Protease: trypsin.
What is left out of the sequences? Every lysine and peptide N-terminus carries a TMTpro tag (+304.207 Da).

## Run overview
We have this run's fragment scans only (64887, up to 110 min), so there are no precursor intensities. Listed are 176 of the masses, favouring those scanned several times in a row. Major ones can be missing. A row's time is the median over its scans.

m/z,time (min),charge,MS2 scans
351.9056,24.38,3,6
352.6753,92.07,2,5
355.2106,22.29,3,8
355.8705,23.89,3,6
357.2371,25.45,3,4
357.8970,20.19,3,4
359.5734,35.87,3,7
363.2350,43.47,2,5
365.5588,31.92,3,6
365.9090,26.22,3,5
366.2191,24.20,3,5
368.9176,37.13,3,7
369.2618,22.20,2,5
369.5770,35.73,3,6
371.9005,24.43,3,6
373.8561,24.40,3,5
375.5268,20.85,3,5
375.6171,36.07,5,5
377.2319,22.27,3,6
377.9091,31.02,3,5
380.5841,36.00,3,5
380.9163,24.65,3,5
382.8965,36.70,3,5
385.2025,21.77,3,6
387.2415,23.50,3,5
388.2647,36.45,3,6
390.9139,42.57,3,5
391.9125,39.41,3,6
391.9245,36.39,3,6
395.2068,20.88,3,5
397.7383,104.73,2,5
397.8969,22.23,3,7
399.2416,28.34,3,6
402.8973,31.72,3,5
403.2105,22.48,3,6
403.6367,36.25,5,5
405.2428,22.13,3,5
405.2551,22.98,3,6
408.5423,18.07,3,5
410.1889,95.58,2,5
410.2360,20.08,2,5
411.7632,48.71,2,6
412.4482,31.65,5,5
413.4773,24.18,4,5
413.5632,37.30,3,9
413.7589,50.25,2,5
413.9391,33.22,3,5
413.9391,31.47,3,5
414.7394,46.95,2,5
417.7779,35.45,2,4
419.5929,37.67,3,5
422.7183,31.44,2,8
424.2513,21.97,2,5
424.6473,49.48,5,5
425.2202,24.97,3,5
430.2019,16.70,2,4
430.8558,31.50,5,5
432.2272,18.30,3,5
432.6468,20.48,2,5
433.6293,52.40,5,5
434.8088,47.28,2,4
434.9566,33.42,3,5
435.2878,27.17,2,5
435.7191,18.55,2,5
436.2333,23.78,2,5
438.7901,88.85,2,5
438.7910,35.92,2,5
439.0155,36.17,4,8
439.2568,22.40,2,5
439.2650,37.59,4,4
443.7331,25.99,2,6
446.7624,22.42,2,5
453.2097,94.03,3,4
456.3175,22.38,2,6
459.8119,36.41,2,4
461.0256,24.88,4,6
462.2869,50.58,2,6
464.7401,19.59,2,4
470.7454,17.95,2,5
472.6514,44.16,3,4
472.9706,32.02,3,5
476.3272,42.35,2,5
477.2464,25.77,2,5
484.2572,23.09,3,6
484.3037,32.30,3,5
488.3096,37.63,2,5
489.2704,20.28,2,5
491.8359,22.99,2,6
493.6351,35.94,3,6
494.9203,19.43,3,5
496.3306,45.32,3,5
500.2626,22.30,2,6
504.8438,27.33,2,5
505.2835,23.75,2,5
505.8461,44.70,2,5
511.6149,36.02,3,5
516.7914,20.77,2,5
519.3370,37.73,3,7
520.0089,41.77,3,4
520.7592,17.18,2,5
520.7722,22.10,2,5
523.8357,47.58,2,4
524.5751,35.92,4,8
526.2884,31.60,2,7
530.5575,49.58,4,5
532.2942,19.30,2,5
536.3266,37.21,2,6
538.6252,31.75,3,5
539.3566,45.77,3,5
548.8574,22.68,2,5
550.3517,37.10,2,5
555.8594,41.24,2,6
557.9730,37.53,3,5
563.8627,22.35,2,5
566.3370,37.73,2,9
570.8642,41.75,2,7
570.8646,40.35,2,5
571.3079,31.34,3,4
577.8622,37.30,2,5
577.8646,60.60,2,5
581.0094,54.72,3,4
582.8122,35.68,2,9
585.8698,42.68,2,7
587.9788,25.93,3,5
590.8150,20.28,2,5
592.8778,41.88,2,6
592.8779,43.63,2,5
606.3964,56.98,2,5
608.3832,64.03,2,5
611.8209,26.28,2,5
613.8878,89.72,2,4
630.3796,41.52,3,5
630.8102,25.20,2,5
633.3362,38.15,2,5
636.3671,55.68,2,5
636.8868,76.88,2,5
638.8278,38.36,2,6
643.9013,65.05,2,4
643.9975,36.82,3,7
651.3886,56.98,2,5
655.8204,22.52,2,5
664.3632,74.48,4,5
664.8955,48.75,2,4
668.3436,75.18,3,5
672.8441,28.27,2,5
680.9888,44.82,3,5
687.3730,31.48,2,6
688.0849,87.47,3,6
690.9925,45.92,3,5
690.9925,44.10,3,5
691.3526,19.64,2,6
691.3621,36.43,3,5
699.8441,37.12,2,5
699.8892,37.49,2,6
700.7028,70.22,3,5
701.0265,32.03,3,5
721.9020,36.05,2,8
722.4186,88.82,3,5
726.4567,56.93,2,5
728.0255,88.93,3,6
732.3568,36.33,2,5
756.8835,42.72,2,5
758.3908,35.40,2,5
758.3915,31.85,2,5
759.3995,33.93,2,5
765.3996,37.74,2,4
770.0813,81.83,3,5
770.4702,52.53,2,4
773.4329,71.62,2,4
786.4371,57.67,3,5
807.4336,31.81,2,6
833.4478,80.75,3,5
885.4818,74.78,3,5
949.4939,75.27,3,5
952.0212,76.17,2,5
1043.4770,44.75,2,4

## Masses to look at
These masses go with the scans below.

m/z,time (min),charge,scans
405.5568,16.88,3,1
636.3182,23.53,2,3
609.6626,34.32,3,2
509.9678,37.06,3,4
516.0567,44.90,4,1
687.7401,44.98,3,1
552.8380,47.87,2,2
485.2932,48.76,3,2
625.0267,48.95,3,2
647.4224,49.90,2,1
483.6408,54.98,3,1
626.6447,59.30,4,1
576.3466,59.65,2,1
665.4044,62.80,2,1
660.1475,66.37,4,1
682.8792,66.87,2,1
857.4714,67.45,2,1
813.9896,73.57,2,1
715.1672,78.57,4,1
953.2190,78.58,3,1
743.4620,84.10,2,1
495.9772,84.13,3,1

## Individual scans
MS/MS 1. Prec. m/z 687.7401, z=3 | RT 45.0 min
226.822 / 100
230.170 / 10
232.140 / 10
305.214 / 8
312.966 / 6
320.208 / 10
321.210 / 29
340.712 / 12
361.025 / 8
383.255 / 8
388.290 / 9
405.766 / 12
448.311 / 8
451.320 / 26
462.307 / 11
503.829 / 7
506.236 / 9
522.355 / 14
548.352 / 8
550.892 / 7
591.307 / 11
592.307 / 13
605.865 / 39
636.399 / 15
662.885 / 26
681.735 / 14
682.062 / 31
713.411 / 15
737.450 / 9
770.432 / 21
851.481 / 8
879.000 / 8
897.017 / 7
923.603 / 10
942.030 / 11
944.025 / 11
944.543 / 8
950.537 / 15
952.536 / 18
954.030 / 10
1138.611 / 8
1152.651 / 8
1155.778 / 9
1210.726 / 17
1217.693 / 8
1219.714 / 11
Peak assignments:
451.320	y1
522.355	y2
636.399	y3
737.450	y4
851.481	y5
1138.611	y8
405.766	b4^2+
923.603	b5
462.307	b5^2+
548.352	b7^2+
1210.726	b8
605.865	b8^2+
662.885	b9^2+
713.411	b10^2+
770.432	b11^2+
340.712	b3-NH3^2+
503.829	b6-H2O^2+
681.735	precursor-H2O^3+
682.062	precursor-NH3^3+
305.214	intact tag
Best candidate: RVHLITADNTNAK (near certain)

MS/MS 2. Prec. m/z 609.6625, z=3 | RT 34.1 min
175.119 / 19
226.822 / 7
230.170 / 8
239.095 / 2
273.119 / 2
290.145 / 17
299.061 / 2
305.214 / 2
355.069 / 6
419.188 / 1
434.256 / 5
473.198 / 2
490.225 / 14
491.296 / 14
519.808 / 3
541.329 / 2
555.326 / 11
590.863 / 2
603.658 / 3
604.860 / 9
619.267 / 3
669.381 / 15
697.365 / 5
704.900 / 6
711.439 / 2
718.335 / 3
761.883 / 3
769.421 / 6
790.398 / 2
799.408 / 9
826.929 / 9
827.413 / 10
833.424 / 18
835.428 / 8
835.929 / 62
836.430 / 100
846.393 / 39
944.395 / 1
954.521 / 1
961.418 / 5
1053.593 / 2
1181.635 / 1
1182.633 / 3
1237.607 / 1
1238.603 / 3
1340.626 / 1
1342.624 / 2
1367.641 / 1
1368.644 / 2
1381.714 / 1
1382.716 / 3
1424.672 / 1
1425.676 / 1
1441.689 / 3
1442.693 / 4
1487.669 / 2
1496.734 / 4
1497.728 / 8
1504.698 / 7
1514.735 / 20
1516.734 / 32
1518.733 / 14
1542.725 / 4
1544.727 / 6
Peak assignments:
175.119	y1
290.145	y2
419.188	y3
490.225	y4
619.267	y5
718.335	y6
846.393	y8
961.418	y9
697.365	y10^2+
434.256	b1
491.296	b3^2+
519.808	b4^2+
555.326	b5^2+
604.860	b6^2+
669.381	b7^2+
704.900	b8^2+
769.421	b9^2+
826.929	b10^2+
273.119	y2-NH3
473.198	y4-NH3
944.395	y9-NH3
603.658	precursor-H2O^3+
305.214	intact tag
Best candidate: EKDGAVEAEDR (near certain)

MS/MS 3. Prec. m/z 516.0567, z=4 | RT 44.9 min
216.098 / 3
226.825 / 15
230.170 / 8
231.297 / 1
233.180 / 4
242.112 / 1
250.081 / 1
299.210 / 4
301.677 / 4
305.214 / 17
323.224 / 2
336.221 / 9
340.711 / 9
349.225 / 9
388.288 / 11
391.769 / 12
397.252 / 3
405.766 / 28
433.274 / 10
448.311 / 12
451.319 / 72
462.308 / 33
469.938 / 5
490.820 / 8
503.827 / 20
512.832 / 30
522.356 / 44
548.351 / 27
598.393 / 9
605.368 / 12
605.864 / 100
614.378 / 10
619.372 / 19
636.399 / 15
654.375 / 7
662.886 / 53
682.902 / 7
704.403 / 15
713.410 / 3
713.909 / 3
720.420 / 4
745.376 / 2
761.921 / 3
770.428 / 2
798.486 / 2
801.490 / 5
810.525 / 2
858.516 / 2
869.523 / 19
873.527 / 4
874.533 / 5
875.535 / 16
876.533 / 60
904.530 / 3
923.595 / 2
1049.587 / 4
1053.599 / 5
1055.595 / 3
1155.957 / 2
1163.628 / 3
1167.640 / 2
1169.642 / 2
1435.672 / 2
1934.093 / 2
The same neutral mass as scan 1, at another charge and at about the same time. Recurring here: scan 1's b7^2+, b8^2+, b9^2+, b10^2+, b11^2+, y1, y2 and y3.
Peak assignments:
451.319	y1
522.356	y2
636.399	y3
349.225	b3^2+
810.525	b4
405.766	b4^2+
462.308	b5^2+
512.832	b6^2+
548.351	b7^2+
605.864	b8^2+
662.886	b9^2+
713.410	b10^2+
770.428	b11^2+
619.372	y3-NH3
720.420	y4-NH3
340.711	b3-NH3^2+
397.252	b4-NH3^2+
503.827	b6-H2O^2+
654.375	b9-NH3^2+
704.403	b10-H2O^2+
761.921	b11-NH3^2+
216.098	int. NT
305.214	intact tag
713.909	b10^2+ isotope
Best candidate: RVHLITADNTNAK (near certain)

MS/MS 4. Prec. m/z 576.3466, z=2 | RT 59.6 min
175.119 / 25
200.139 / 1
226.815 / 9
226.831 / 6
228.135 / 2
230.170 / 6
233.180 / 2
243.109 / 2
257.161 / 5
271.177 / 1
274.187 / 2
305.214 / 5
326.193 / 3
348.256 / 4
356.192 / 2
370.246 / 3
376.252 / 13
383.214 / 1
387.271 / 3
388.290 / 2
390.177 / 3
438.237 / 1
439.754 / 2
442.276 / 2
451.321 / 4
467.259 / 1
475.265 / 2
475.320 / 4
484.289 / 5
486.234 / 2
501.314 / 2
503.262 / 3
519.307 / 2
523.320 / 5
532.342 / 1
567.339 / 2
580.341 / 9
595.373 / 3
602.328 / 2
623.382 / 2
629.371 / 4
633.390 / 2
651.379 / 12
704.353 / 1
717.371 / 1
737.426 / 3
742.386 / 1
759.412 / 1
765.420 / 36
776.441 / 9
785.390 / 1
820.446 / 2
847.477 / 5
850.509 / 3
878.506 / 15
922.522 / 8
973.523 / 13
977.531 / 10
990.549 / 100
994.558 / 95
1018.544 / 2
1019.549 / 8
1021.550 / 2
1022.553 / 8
Peak assignments:
175.119	y1
274.187	y2
387.271	y3
501.314	y4
629.371	y6
776.441	y7
376.252	b1
523.320	b2
580.341	b3
651.379	b4
765.420	b5
878.506	b6
257.161	y2-NH3
370.246	y3-NH3
484.289	y4-NH3
759.412	y7-NH3
348.256	a1
623.382	a4
737.426	a5
850.509	a6
567.339	precursor-H2O^2+
243.109	int. GAN
356.192	int. GANL
390.177	int. FGAN
305.214	intact tag
Best candidate: AFGANLVR (toss-up); else AFGANIVR (long shot)

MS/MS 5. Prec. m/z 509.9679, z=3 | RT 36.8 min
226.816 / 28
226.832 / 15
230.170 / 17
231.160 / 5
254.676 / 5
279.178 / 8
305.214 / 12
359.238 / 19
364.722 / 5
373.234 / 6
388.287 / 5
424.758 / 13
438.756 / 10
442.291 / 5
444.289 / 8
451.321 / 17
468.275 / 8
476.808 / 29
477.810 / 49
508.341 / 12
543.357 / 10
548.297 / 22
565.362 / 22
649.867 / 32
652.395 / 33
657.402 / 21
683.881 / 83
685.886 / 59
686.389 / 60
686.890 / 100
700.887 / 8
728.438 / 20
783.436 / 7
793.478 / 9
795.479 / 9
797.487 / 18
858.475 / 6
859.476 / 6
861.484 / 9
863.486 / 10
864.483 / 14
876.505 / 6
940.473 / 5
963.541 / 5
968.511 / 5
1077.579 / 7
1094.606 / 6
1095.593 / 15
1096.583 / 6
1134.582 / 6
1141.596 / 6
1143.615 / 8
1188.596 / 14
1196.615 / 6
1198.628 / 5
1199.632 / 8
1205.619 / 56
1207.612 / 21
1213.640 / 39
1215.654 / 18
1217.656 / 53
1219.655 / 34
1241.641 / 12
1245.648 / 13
Peak assignments:
451.321	y1
508.341	y2
254.676	y2^2+
565.362	y3
652.395	y4
783.436	y5
968.511	y7
231.160	b1^2+
373.234	b4^2+
876.505	b5
438.756	b5^2+
963.541	b6
1077.579	b8
543.357	b2-NH3
657.402	b3-NH3
728.438	b4-NH3
364.722	b4-NH3^2+
859.476	b5-NH3
305.214	intact tag
Best candidate: RVNAMSGGK (near certain)

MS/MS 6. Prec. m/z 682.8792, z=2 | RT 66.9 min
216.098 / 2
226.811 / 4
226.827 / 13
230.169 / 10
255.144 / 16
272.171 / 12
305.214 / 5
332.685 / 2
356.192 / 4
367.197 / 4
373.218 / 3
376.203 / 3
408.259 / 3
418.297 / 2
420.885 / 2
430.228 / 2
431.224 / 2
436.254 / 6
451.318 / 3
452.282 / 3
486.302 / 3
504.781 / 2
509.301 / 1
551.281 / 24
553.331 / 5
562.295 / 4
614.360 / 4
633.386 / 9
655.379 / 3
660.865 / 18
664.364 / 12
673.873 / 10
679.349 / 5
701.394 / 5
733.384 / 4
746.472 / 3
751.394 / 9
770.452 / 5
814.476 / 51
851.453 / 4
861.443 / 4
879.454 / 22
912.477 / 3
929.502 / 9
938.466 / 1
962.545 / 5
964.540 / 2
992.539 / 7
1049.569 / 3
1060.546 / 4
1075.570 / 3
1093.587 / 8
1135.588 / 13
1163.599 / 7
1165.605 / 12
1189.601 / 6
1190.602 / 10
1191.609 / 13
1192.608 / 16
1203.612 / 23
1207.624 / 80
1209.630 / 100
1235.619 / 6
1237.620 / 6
Peak assignments:
272.171	y2
373.218	y3
486.302	y4
614.360	y5
701.394	y6
814.476	y7
929.502	y8
436.254	b1
551.281	b2
664.364	b3
751.394	b4
879.454	b5
992.539	b6
1093.587	b7
255.144	y2-NH3
356.192	y3-NH3
912.477	y8-NH3
733.384	b4-H2O
861.443	b5-H2O
1075.570	b7-H2O
408.259	a1
964.540	a6
673.873	precursor-H2O^2+
430.228	int. SQLT
305.214	intact tag
Best candidate: MDLSQLTPR (near certain)

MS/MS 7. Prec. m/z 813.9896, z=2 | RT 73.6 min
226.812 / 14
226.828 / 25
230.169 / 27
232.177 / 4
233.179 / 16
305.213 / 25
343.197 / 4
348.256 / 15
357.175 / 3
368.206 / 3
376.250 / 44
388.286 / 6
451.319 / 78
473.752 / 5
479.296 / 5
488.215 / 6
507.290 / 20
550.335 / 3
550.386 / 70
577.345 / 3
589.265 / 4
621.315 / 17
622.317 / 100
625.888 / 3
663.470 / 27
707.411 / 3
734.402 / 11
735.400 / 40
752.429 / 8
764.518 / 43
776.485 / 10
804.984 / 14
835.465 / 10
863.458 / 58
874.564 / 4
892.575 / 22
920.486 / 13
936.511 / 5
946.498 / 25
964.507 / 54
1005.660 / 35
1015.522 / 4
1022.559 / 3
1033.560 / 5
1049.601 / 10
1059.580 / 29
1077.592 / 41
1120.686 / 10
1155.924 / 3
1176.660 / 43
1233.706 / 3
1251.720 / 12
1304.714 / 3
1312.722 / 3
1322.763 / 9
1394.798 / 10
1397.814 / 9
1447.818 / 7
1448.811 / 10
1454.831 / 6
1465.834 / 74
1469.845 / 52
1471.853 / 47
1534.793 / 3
Peak assignments:
451.319	y1
550.386	y2
663.470	y3
764.518	y4
892.575	y5
1005.660	y6
1120.686	y7
1251.720	y8
376.250	b1
507.290	b2
622.317	b3
735.400	b4
863.458	b5
964.507	b6
1077.592	b7
1176.660	b8
874.564	y5-H2O
1233.706	y8-H2O
946.498	b6-H2O
1059.580	b7-H2O
348.256	a1
479.296	a2
707.411	a4
835.465	a5
936.511	a6
1049.601	a7
804.984	precursor-H2O^2+
343.197	int. LQT
357.175	int. DLQ
488.215	int. MDLQ
305.213	intact tag
Best candidate: AMDLQTIVK (near certain)

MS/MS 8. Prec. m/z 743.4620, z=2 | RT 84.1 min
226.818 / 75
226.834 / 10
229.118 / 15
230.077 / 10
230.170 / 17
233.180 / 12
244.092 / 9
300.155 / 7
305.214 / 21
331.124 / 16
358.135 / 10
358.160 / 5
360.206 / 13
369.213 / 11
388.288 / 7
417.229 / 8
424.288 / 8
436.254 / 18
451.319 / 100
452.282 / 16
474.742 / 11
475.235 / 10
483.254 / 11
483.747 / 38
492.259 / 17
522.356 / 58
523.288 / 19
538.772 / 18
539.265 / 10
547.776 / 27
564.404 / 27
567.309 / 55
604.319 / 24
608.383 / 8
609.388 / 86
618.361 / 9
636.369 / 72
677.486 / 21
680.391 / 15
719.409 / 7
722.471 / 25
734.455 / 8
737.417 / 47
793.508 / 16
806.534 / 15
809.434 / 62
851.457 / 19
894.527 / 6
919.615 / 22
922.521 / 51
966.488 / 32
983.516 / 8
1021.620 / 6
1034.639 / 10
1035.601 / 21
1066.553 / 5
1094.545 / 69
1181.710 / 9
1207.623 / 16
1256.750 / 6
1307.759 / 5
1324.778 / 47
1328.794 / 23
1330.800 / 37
Peak assignments:
451.319	y1
564.404	y2
677.486	y3
806.534	y4
919.615	y5
1034.639	y6
452.282	b1
567.309	b2
680.391	b3
809.434	b4
922.521	b5
1035.601	b6
424.288	a1
894.527	a5
734.455	precursor-H2O^2+
358.160	int. DIE
305.214	intact tag
Best candidate: FDIEIIK (very likely)
Probably mixed in: MSLTNDQIVEALSAK, 3+, precursor 743.42. Ions: y2 522.356, b2 523.288, y3 609.388, b3 636.369, y4 722.471, b4 737.417, y5 793.508, b5 851.457, b6 966.488, y7 1021.620, b7 1094.545, b8 1207.623

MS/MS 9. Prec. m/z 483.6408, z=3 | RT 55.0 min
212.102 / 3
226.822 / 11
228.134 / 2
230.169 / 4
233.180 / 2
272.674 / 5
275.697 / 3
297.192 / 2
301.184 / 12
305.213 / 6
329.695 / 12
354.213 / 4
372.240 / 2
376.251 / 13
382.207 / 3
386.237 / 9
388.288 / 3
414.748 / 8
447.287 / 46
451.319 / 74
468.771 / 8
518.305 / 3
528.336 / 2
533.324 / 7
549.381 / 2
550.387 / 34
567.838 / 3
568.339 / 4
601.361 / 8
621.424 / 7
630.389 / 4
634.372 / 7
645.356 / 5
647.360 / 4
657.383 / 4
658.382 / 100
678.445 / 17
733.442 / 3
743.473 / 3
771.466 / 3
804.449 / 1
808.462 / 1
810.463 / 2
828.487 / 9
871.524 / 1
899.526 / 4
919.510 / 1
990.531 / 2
Peak assignments:
451.319	y1
550.387	y2
275.697	y2^2+
621.424	y3
678.445	y4
376.251	b1
447.287	b2
601.361	b4
658.382	b5
771.466	b6
828.487	b7
899.526	b8
630.389	a5
743.473	a6
871.524	a8
212.102	int. PGG
228.134	int. GGL
382.207	int. PGGLG
305.213	intact tag
Best candidate: AAPGGLGAVK (near certain)

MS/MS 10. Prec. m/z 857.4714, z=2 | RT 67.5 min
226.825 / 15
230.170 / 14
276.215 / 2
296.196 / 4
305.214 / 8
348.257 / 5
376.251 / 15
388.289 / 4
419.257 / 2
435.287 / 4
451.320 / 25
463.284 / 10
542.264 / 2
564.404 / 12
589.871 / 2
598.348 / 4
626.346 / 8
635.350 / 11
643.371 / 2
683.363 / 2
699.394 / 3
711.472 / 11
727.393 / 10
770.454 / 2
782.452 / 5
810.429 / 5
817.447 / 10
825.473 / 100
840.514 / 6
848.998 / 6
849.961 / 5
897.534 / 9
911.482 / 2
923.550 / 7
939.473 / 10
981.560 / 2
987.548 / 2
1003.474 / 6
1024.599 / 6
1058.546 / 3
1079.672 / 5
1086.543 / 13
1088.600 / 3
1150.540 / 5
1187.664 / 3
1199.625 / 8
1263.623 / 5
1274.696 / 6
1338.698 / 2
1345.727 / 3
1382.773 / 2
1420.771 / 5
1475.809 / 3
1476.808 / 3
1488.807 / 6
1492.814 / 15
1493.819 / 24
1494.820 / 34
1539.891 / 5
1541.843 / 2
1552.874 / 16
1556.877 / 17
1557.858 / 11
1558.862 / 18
Peak assignments:
451.320	y1
564.404	y2
711.472	y3
840.514	y4
987.548	y5
1088.600	y6
1338.698	y8
376.251	b1
463.284	b2
626.346	b3
727.393	b4
1003.474	b6
1150.540	b7
1263.623	b8
923.550	y5-CH4SO
1024.599	y6-CH4SO
1187.664	y7-CH4SO
1274.696	y8-CH4SO
810.429	b5-CH4SO
939.473	b6-CH4SO
1086.543	b7-CH4SO
1199.625	b8-CH4SO
348.257	a1
435.287	a2
598.348	a3
825.473	precursor-CH4SO^2+
305.214	intact tag
Best candidate: ASYTM[Oxidation]EFLK (near certain)

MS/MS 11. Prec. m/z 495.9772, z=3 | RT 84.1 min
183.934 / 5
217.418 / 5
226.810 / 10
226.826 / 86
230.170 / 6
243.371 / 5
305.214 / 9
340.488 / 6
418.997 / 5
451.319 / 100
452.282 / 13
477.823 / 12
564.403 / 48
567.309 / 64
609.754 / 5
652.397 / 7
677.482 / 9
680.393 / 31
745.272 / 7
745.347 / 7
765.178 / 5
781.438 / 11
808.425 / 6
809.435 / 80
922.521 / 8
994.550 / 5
The same neutral mass as scan 8, in a different charge state and at about the same time. Shared peaks include that scan's b1, b2, b3, b4, b5, y1, y2 and y3.
Peak assignments:
451.319	y1
564.403	y2
677.482	y3
452.282	b1
567.309	b2
680.393	b3
809.435	b4
922.521	b5
652.397	a3
781.438	a4
305.214	intact tag
Best candidate: FDIEIIK (very likely)

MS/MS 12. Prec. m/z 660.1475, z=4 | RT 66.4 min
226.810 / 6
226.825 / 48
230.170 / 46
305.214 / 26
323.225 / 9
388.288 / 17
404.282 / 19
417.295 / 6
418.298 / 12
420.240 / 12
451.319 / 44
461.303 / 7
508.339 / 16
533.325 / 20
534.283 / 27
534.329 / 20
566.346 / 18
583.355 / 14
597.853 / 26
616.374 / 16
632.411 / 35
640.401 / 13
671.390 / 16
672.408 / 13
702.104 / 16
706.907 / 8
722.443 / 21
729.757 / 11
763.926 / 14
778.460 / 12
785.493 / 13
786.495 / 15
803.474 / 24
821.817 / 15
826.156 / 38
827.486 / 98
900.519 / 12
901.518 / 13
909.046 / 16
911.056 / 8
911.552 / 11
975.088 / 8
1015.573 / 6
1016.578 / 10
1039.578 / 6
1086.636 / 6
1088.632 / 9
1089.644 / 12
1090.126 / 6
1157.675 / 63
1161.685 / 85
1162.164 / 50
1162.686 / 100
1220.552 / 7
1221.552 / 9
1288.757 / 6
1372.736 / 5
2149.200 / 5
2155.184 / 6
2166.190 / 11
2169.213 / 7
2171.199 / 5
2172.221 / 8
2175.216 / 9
Peak assignments:
451.319	y1
566.346	y2
722.443	y7^2+
702.104	y10^3+
534.283	b3
597.853	b6^2+
671.390	b7^2+
706.907	b8^2+
763.926	b9^2+
729.757	b12^3+
640.401	y6-NH3^2+
305.214	intact tag
Best candidate: GGDIKDFANLKDK (near certain)

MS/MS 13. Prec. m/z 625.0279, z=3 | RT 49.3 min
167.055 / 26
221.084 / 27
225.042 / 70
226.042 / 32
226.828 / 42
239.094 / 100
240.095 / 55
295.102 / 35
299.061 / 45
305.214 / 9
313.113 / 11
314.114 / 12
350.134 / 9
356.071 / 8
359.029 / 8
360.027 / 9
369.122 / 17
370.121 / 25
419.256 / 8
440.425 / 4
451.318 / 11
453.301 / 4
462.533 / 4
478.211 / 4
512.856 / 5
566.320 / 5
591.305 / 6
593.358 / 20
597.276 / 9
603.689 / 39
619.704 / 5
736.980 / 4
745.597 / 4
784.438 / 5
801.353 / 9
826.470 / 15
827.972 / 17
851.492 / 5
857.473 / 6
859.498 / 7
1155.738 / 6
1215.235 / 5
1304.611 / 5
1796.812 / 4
Peak assignments: no ion series assigned
Best candidate: unknown

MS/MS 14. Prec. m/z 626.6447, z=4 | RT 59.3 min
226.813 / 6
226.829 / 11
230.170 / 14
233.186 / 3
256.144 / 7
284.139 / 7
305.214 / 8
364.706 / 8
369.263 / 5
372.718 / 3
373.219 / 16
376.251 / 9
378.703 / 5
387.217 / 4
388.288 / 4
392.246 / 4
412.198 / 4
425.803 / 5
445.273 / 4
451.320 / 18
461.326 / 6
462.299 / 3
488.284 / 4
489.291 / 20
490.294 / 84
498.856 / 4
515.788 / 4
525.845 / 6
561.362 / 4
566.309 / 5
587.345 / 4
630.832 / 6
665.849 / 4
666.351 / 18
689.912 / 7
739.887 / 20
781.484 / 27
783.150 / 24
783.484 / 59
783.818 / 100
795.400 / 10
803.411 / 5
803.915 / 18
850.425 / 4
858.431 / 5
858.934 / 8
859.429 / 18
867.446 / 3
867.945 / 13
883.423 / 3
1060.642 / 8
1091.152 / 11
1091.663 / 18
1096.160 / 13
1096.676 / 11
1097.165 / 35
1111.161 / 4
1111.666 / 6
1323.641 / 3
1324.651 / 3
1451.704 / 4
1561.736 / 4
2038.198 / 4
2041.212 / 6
Peak assignments:
451.320	y1
498.856	y3^2+
369.263	b1^2+
425.803	b2^2+
461.326	b3^2+
525.845	b4^2+
561.362	b5^2+
689.912	b7^2+
305.214	intact tag
Best candidate: KLAEAQEELKK (very likely)

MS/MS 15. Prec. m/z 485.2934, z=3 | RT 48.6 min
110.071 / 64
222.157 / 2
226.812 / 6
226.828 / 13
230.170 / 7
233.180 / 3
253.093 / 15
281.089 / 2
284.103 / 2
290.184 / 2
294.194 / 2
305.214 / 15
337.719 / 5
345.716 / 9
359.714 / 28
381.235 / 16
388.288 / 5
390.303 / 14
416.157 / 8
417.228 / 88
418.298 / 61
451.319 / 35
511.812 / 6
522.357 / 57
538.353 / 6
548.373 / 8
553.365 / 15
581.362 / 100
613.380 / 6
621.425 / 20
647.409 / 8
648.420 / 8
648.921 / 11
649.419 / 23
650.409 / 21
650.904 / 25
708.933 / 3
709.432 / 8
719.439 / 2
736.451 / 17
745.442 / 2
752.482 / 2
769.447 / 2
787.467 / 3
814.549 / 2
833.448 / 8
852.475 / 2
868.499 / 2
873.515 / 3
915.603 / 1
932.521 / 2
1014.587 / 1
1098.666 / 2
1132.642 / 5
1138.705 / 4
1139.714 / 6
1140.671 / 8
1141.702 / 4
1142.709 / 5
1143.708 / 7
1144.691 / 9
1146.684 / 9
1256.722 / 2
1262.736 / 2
Peak assignments:
451.319	y1
522.357	y2
621.425	y3
736.451	y4
873.515	y5
418.298	b1
581.362	b2
359.714	b3^2+
833.448	b4
417.228	b4^2+
932.521	b5
390.303	a1
553.365	a2
253.093	int. HD
416.157	int. YHD
110.071	immonium H
305.214	intact tag
Best candidate: LYHDVAK (near certain)

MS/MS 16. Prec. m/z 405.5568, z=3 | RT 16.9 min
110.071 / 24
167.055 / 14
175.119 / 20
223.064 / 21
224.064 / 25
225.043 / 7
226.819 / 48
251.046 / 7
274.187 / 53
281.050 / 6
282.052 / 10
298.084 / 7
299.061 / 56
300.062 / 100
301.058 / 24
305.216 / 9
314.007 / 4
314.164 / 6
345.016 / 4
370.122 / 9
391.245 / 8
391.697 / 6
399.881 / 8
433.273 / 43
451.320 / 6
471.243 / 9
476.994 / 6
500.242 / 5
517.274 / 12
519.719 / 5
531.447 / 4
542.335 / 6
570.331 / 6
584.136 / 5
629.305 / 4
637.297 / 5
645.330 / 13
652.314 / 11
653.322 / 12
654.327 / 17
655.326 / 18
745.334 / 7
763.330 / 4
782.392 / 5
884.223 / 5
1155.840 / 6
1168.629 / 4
Peak assignments:
175.119	y1
274.187	y2
517.274	y4
645.330	y5
782.392	y6
391.697	y6^2+
433.273	b1
570.331	b2
471.243	b5^2+
500.242	y4-NH3
314.164	y5-H2O^2+
542.335	a2
399.881	precursor-NH3^3+
110.071	immonium H
305.216	intact tag
Best candidate: QHQQDVR (near certain)

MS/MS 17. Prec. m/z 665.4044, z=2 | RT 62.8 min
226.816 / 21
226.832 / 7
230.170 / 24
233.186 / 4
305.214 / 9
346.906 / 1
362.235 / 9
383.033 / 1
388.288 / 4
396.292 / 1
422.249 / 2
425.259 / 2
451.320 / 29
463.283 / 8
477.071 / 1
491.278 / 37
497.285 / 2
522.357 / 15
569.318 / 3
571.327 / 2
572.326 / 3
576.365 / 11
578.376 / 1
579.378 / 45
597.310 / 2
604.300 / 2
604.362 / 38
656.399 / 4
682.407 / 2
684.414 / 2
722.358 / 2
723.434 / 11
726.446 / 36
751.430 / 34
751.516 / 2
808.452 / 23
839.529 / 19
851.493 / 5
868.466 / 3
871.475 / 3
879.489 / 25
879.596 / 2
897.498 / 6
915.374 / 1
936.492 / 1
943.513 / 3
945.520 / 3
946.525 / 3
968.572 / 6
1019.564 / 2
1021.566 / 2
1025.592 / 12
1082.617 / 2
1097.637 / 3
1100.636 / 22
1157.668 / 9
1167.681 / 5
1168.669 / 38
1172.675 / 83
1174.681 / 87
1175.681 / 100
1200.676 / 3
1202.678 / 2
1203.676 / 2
Peak assignments:
451.320	y1
522.357	y2
579.378	y3
726.446	y4
839.529	y5
968.572	y6
362.235	b1
491.278	b2
604.362	b3
751.430	b4
808.452	b5
879.489	b6
463.283	a2
576.365	a3
723.434	a4
851.493	a6
656.399	precursor-H2O^2+
305.214	intact tag
Best candidate: GELFGAK (near certain)

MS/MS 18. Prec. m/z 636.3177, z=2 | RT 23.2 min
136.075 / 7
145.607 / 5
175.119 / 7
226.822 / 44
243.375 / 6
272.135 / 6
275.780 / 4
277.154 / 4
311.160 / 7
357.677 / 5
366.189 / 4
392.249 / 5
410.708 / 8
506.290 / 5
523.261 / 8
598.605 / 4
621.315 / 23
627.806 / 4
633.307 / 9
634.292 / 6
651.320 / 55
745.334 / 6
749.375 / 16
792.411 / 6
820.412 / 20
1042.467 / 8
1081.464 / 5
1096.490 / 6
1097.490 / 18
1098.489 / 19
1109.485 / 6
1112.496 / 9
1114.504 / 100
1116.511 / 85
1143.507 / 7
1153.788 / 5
Peak assignments:
175.119	y1
523.261	y4
651.320	y5
392.249	b1
506.290	b2
621.315	b3
749.375	b4
820.412	b5
272.135	y2-NH3
634.292	y5-NH3
792.411	a5
627.806	precursor-NH3^2+
136.075	immonium Y
Best candidate: SNDQAYNR (near certain)

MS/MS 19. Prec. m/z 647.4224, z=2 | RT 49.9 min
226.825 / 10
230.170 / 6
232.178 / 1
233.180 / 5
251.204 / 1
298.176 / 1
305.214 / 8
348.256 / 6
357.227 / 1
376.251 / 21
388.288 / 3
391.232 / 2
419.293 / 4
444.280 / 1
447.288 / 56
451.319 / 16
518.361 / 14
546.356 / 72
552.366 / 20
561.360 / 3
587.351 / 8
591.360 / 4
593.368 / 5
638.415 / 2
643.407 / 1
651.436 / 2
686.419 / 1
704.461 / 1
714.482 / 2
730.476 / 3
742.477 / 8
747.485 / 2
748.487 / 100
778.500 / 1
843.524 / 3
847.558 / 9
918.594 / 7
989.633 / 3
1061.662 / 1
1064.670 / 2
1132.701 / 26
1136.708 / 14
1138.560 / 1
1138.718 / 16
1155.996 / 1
Peak assignments:
451.319	y1
552.366	y2
651.436	y3
748.487	y4
847.558	y5
918.594	y6
376.251	b1
447.288	b2
546.356	b3
643.407	b4
742.477	b5
843.524	b6
730.476	y4-H2O
348.256	a1
419.293	a2
518.361	a3
714.482	a5
638.415	precursor-H2O^2+
298.176	int. PVT
305.214	intact tag
Best candidate: AAVPVTK (near certain)

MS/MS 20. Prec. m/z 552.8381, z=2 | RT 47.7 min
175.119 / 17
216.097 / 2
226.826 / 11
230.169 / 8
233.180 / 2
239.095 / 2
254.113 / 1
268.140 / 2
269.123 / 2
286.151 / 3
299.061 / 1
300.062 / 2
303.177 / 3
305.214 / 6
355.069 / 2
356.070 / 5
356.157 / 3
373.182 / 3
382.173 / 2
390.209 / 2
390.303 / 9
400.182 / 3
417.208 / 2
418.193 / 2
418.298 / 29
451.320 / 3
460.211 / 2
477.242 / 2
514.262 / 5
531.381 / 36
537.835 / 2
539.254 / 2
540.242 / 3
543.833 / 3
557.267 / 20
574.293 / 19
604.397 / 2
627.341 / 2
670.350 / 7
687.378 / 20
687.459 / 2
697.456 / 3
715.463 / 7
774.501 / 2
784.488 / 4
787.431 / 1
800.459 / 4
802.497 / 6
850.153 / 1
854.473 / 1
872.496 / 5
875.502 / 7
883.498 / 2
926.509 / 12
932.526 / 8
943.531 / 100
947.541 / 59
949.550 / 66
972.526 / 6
Peak assignments:
175.119	y1
303.177	y2
390.209	y3
477.242	y4
574.293	y5
687.378	y6
418.298	b1
531.381	b2
715.463	b4
802.497	b5
286.151	y2-NH3
373.182	y3-NH3
460.211	y4-NH3
557.267	y5-NH3
670.350	y6-NH3
697.456	b4-H2O
784.488	b5-H2O
390.303	a1
774.501	a5
543.833	precursor-H2O^2+
400.182	int. PSSQ
305.214	intact tag
Best candidate: ILPSSQR (near certain)

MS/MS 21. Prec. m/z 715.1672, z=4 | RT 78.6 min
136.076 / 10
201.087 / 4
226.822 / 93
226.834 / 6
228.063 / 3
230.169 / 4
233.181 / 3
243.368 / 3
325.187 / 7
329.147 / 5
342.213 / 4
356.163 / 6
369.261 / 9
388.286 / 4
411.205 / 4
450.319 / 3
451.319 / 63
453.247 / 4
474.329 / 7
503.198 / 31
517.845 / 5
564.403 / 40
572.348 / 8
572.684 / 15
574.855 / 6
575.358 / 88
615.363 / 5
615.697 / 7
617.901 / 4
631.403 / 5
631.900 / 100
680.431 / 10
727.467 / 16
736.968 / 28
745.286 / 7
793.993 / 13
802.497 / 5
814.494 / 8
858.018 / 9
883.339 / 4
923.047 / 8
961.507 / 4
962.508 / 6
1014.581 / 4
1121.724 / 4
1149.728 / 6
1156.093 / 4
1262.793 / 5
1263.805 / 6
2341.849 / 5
Peak assignments:
451.319	y1
564.403	y2
727.467	y3
814.494	y4
1014.581	y6
369.261	b1^2+
474.329	b3^2+
517.845	b4^2+
575.358	b5^2+
1262.793	b6
631.900	b6^2+
680.431	b7^2+
736.968	b8^2+
793.993	b9^2+
858.018	b10^2+
201.087	int. EA
325.187	int. PLN
329.147	int. QEA
453.247	int. PLNQ
136.076	immonium Y
1263.805	b6 isotope
Best candidate: KPLSDIPLNQEAESYLK (near certain)

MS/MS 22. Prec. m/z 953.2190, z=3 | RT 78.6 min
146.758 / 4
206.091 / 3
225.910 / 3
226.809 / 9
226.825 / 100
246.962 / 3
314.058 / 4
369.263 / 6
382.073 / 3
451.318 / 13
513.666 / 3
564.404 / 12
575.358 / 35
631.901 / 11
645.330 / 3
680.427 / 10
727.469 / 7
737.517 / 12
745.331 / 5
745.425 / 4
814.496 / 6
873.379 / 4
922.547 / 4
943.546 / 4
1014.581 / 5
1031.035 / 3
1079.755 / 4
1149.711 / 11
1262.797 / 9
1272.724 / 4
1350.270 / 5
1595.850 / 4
Same neutral mass as scan 21, in a different charge state and at about the same time. Recurring here: scan 21's b6, b6^2+, b7^2+, y1, y2, y3, y4 and y6.
Peak assignments:
451.318	y1
564.404	y2
727.469	y3
814.496	y4
943.546	y5
1014.581	y6
1595.850	y11
737.517	b1
369.263	b1^2+
1149.711	b5
575.358	b5^2+
1262.797	b6
631.901	b6^2+
680.427	b7^2+
922.547	b11^2+
Best candidate: KPLSDIPLNQEAESYLK (near certain)

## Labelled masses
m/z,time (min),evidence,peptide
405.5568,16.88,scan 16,QHQQDVR
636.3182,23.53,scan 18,SNDQAYNR
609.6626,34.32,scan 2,EKDGAVEAEDR
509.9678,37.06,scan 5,RVNAMSGGK
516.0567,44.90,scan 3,RVHLITADNTNAK
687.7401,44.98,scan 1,RVHLITADNTNAK
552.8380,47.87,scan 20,ILPSSQR
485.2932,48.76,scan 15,LYHDVAK
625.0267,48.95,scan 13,unassigned
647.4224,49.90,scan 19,AAVPVTK
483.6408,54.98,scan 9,AAPGGLGAVK
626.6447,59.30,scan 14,KLAEAQEELKK
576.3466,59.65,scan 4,AFGANLVR (I or L uncertain)
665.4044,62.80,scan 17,GELFGAK
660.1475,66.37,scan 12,GGDIKDFANLKDK
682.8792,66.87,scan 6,MDLSQLTPR
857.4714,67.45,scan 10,ASYTM[Oxidation]EFLK
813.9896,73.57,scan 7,AMDLQTIVK
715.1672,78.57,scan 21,KPLSDIPLNQEAESYLK
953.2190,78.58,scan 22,KPLSDIPLNQEAESYLK
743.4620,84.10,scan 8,FDIEIIK
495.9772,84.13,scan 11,FDIEIIK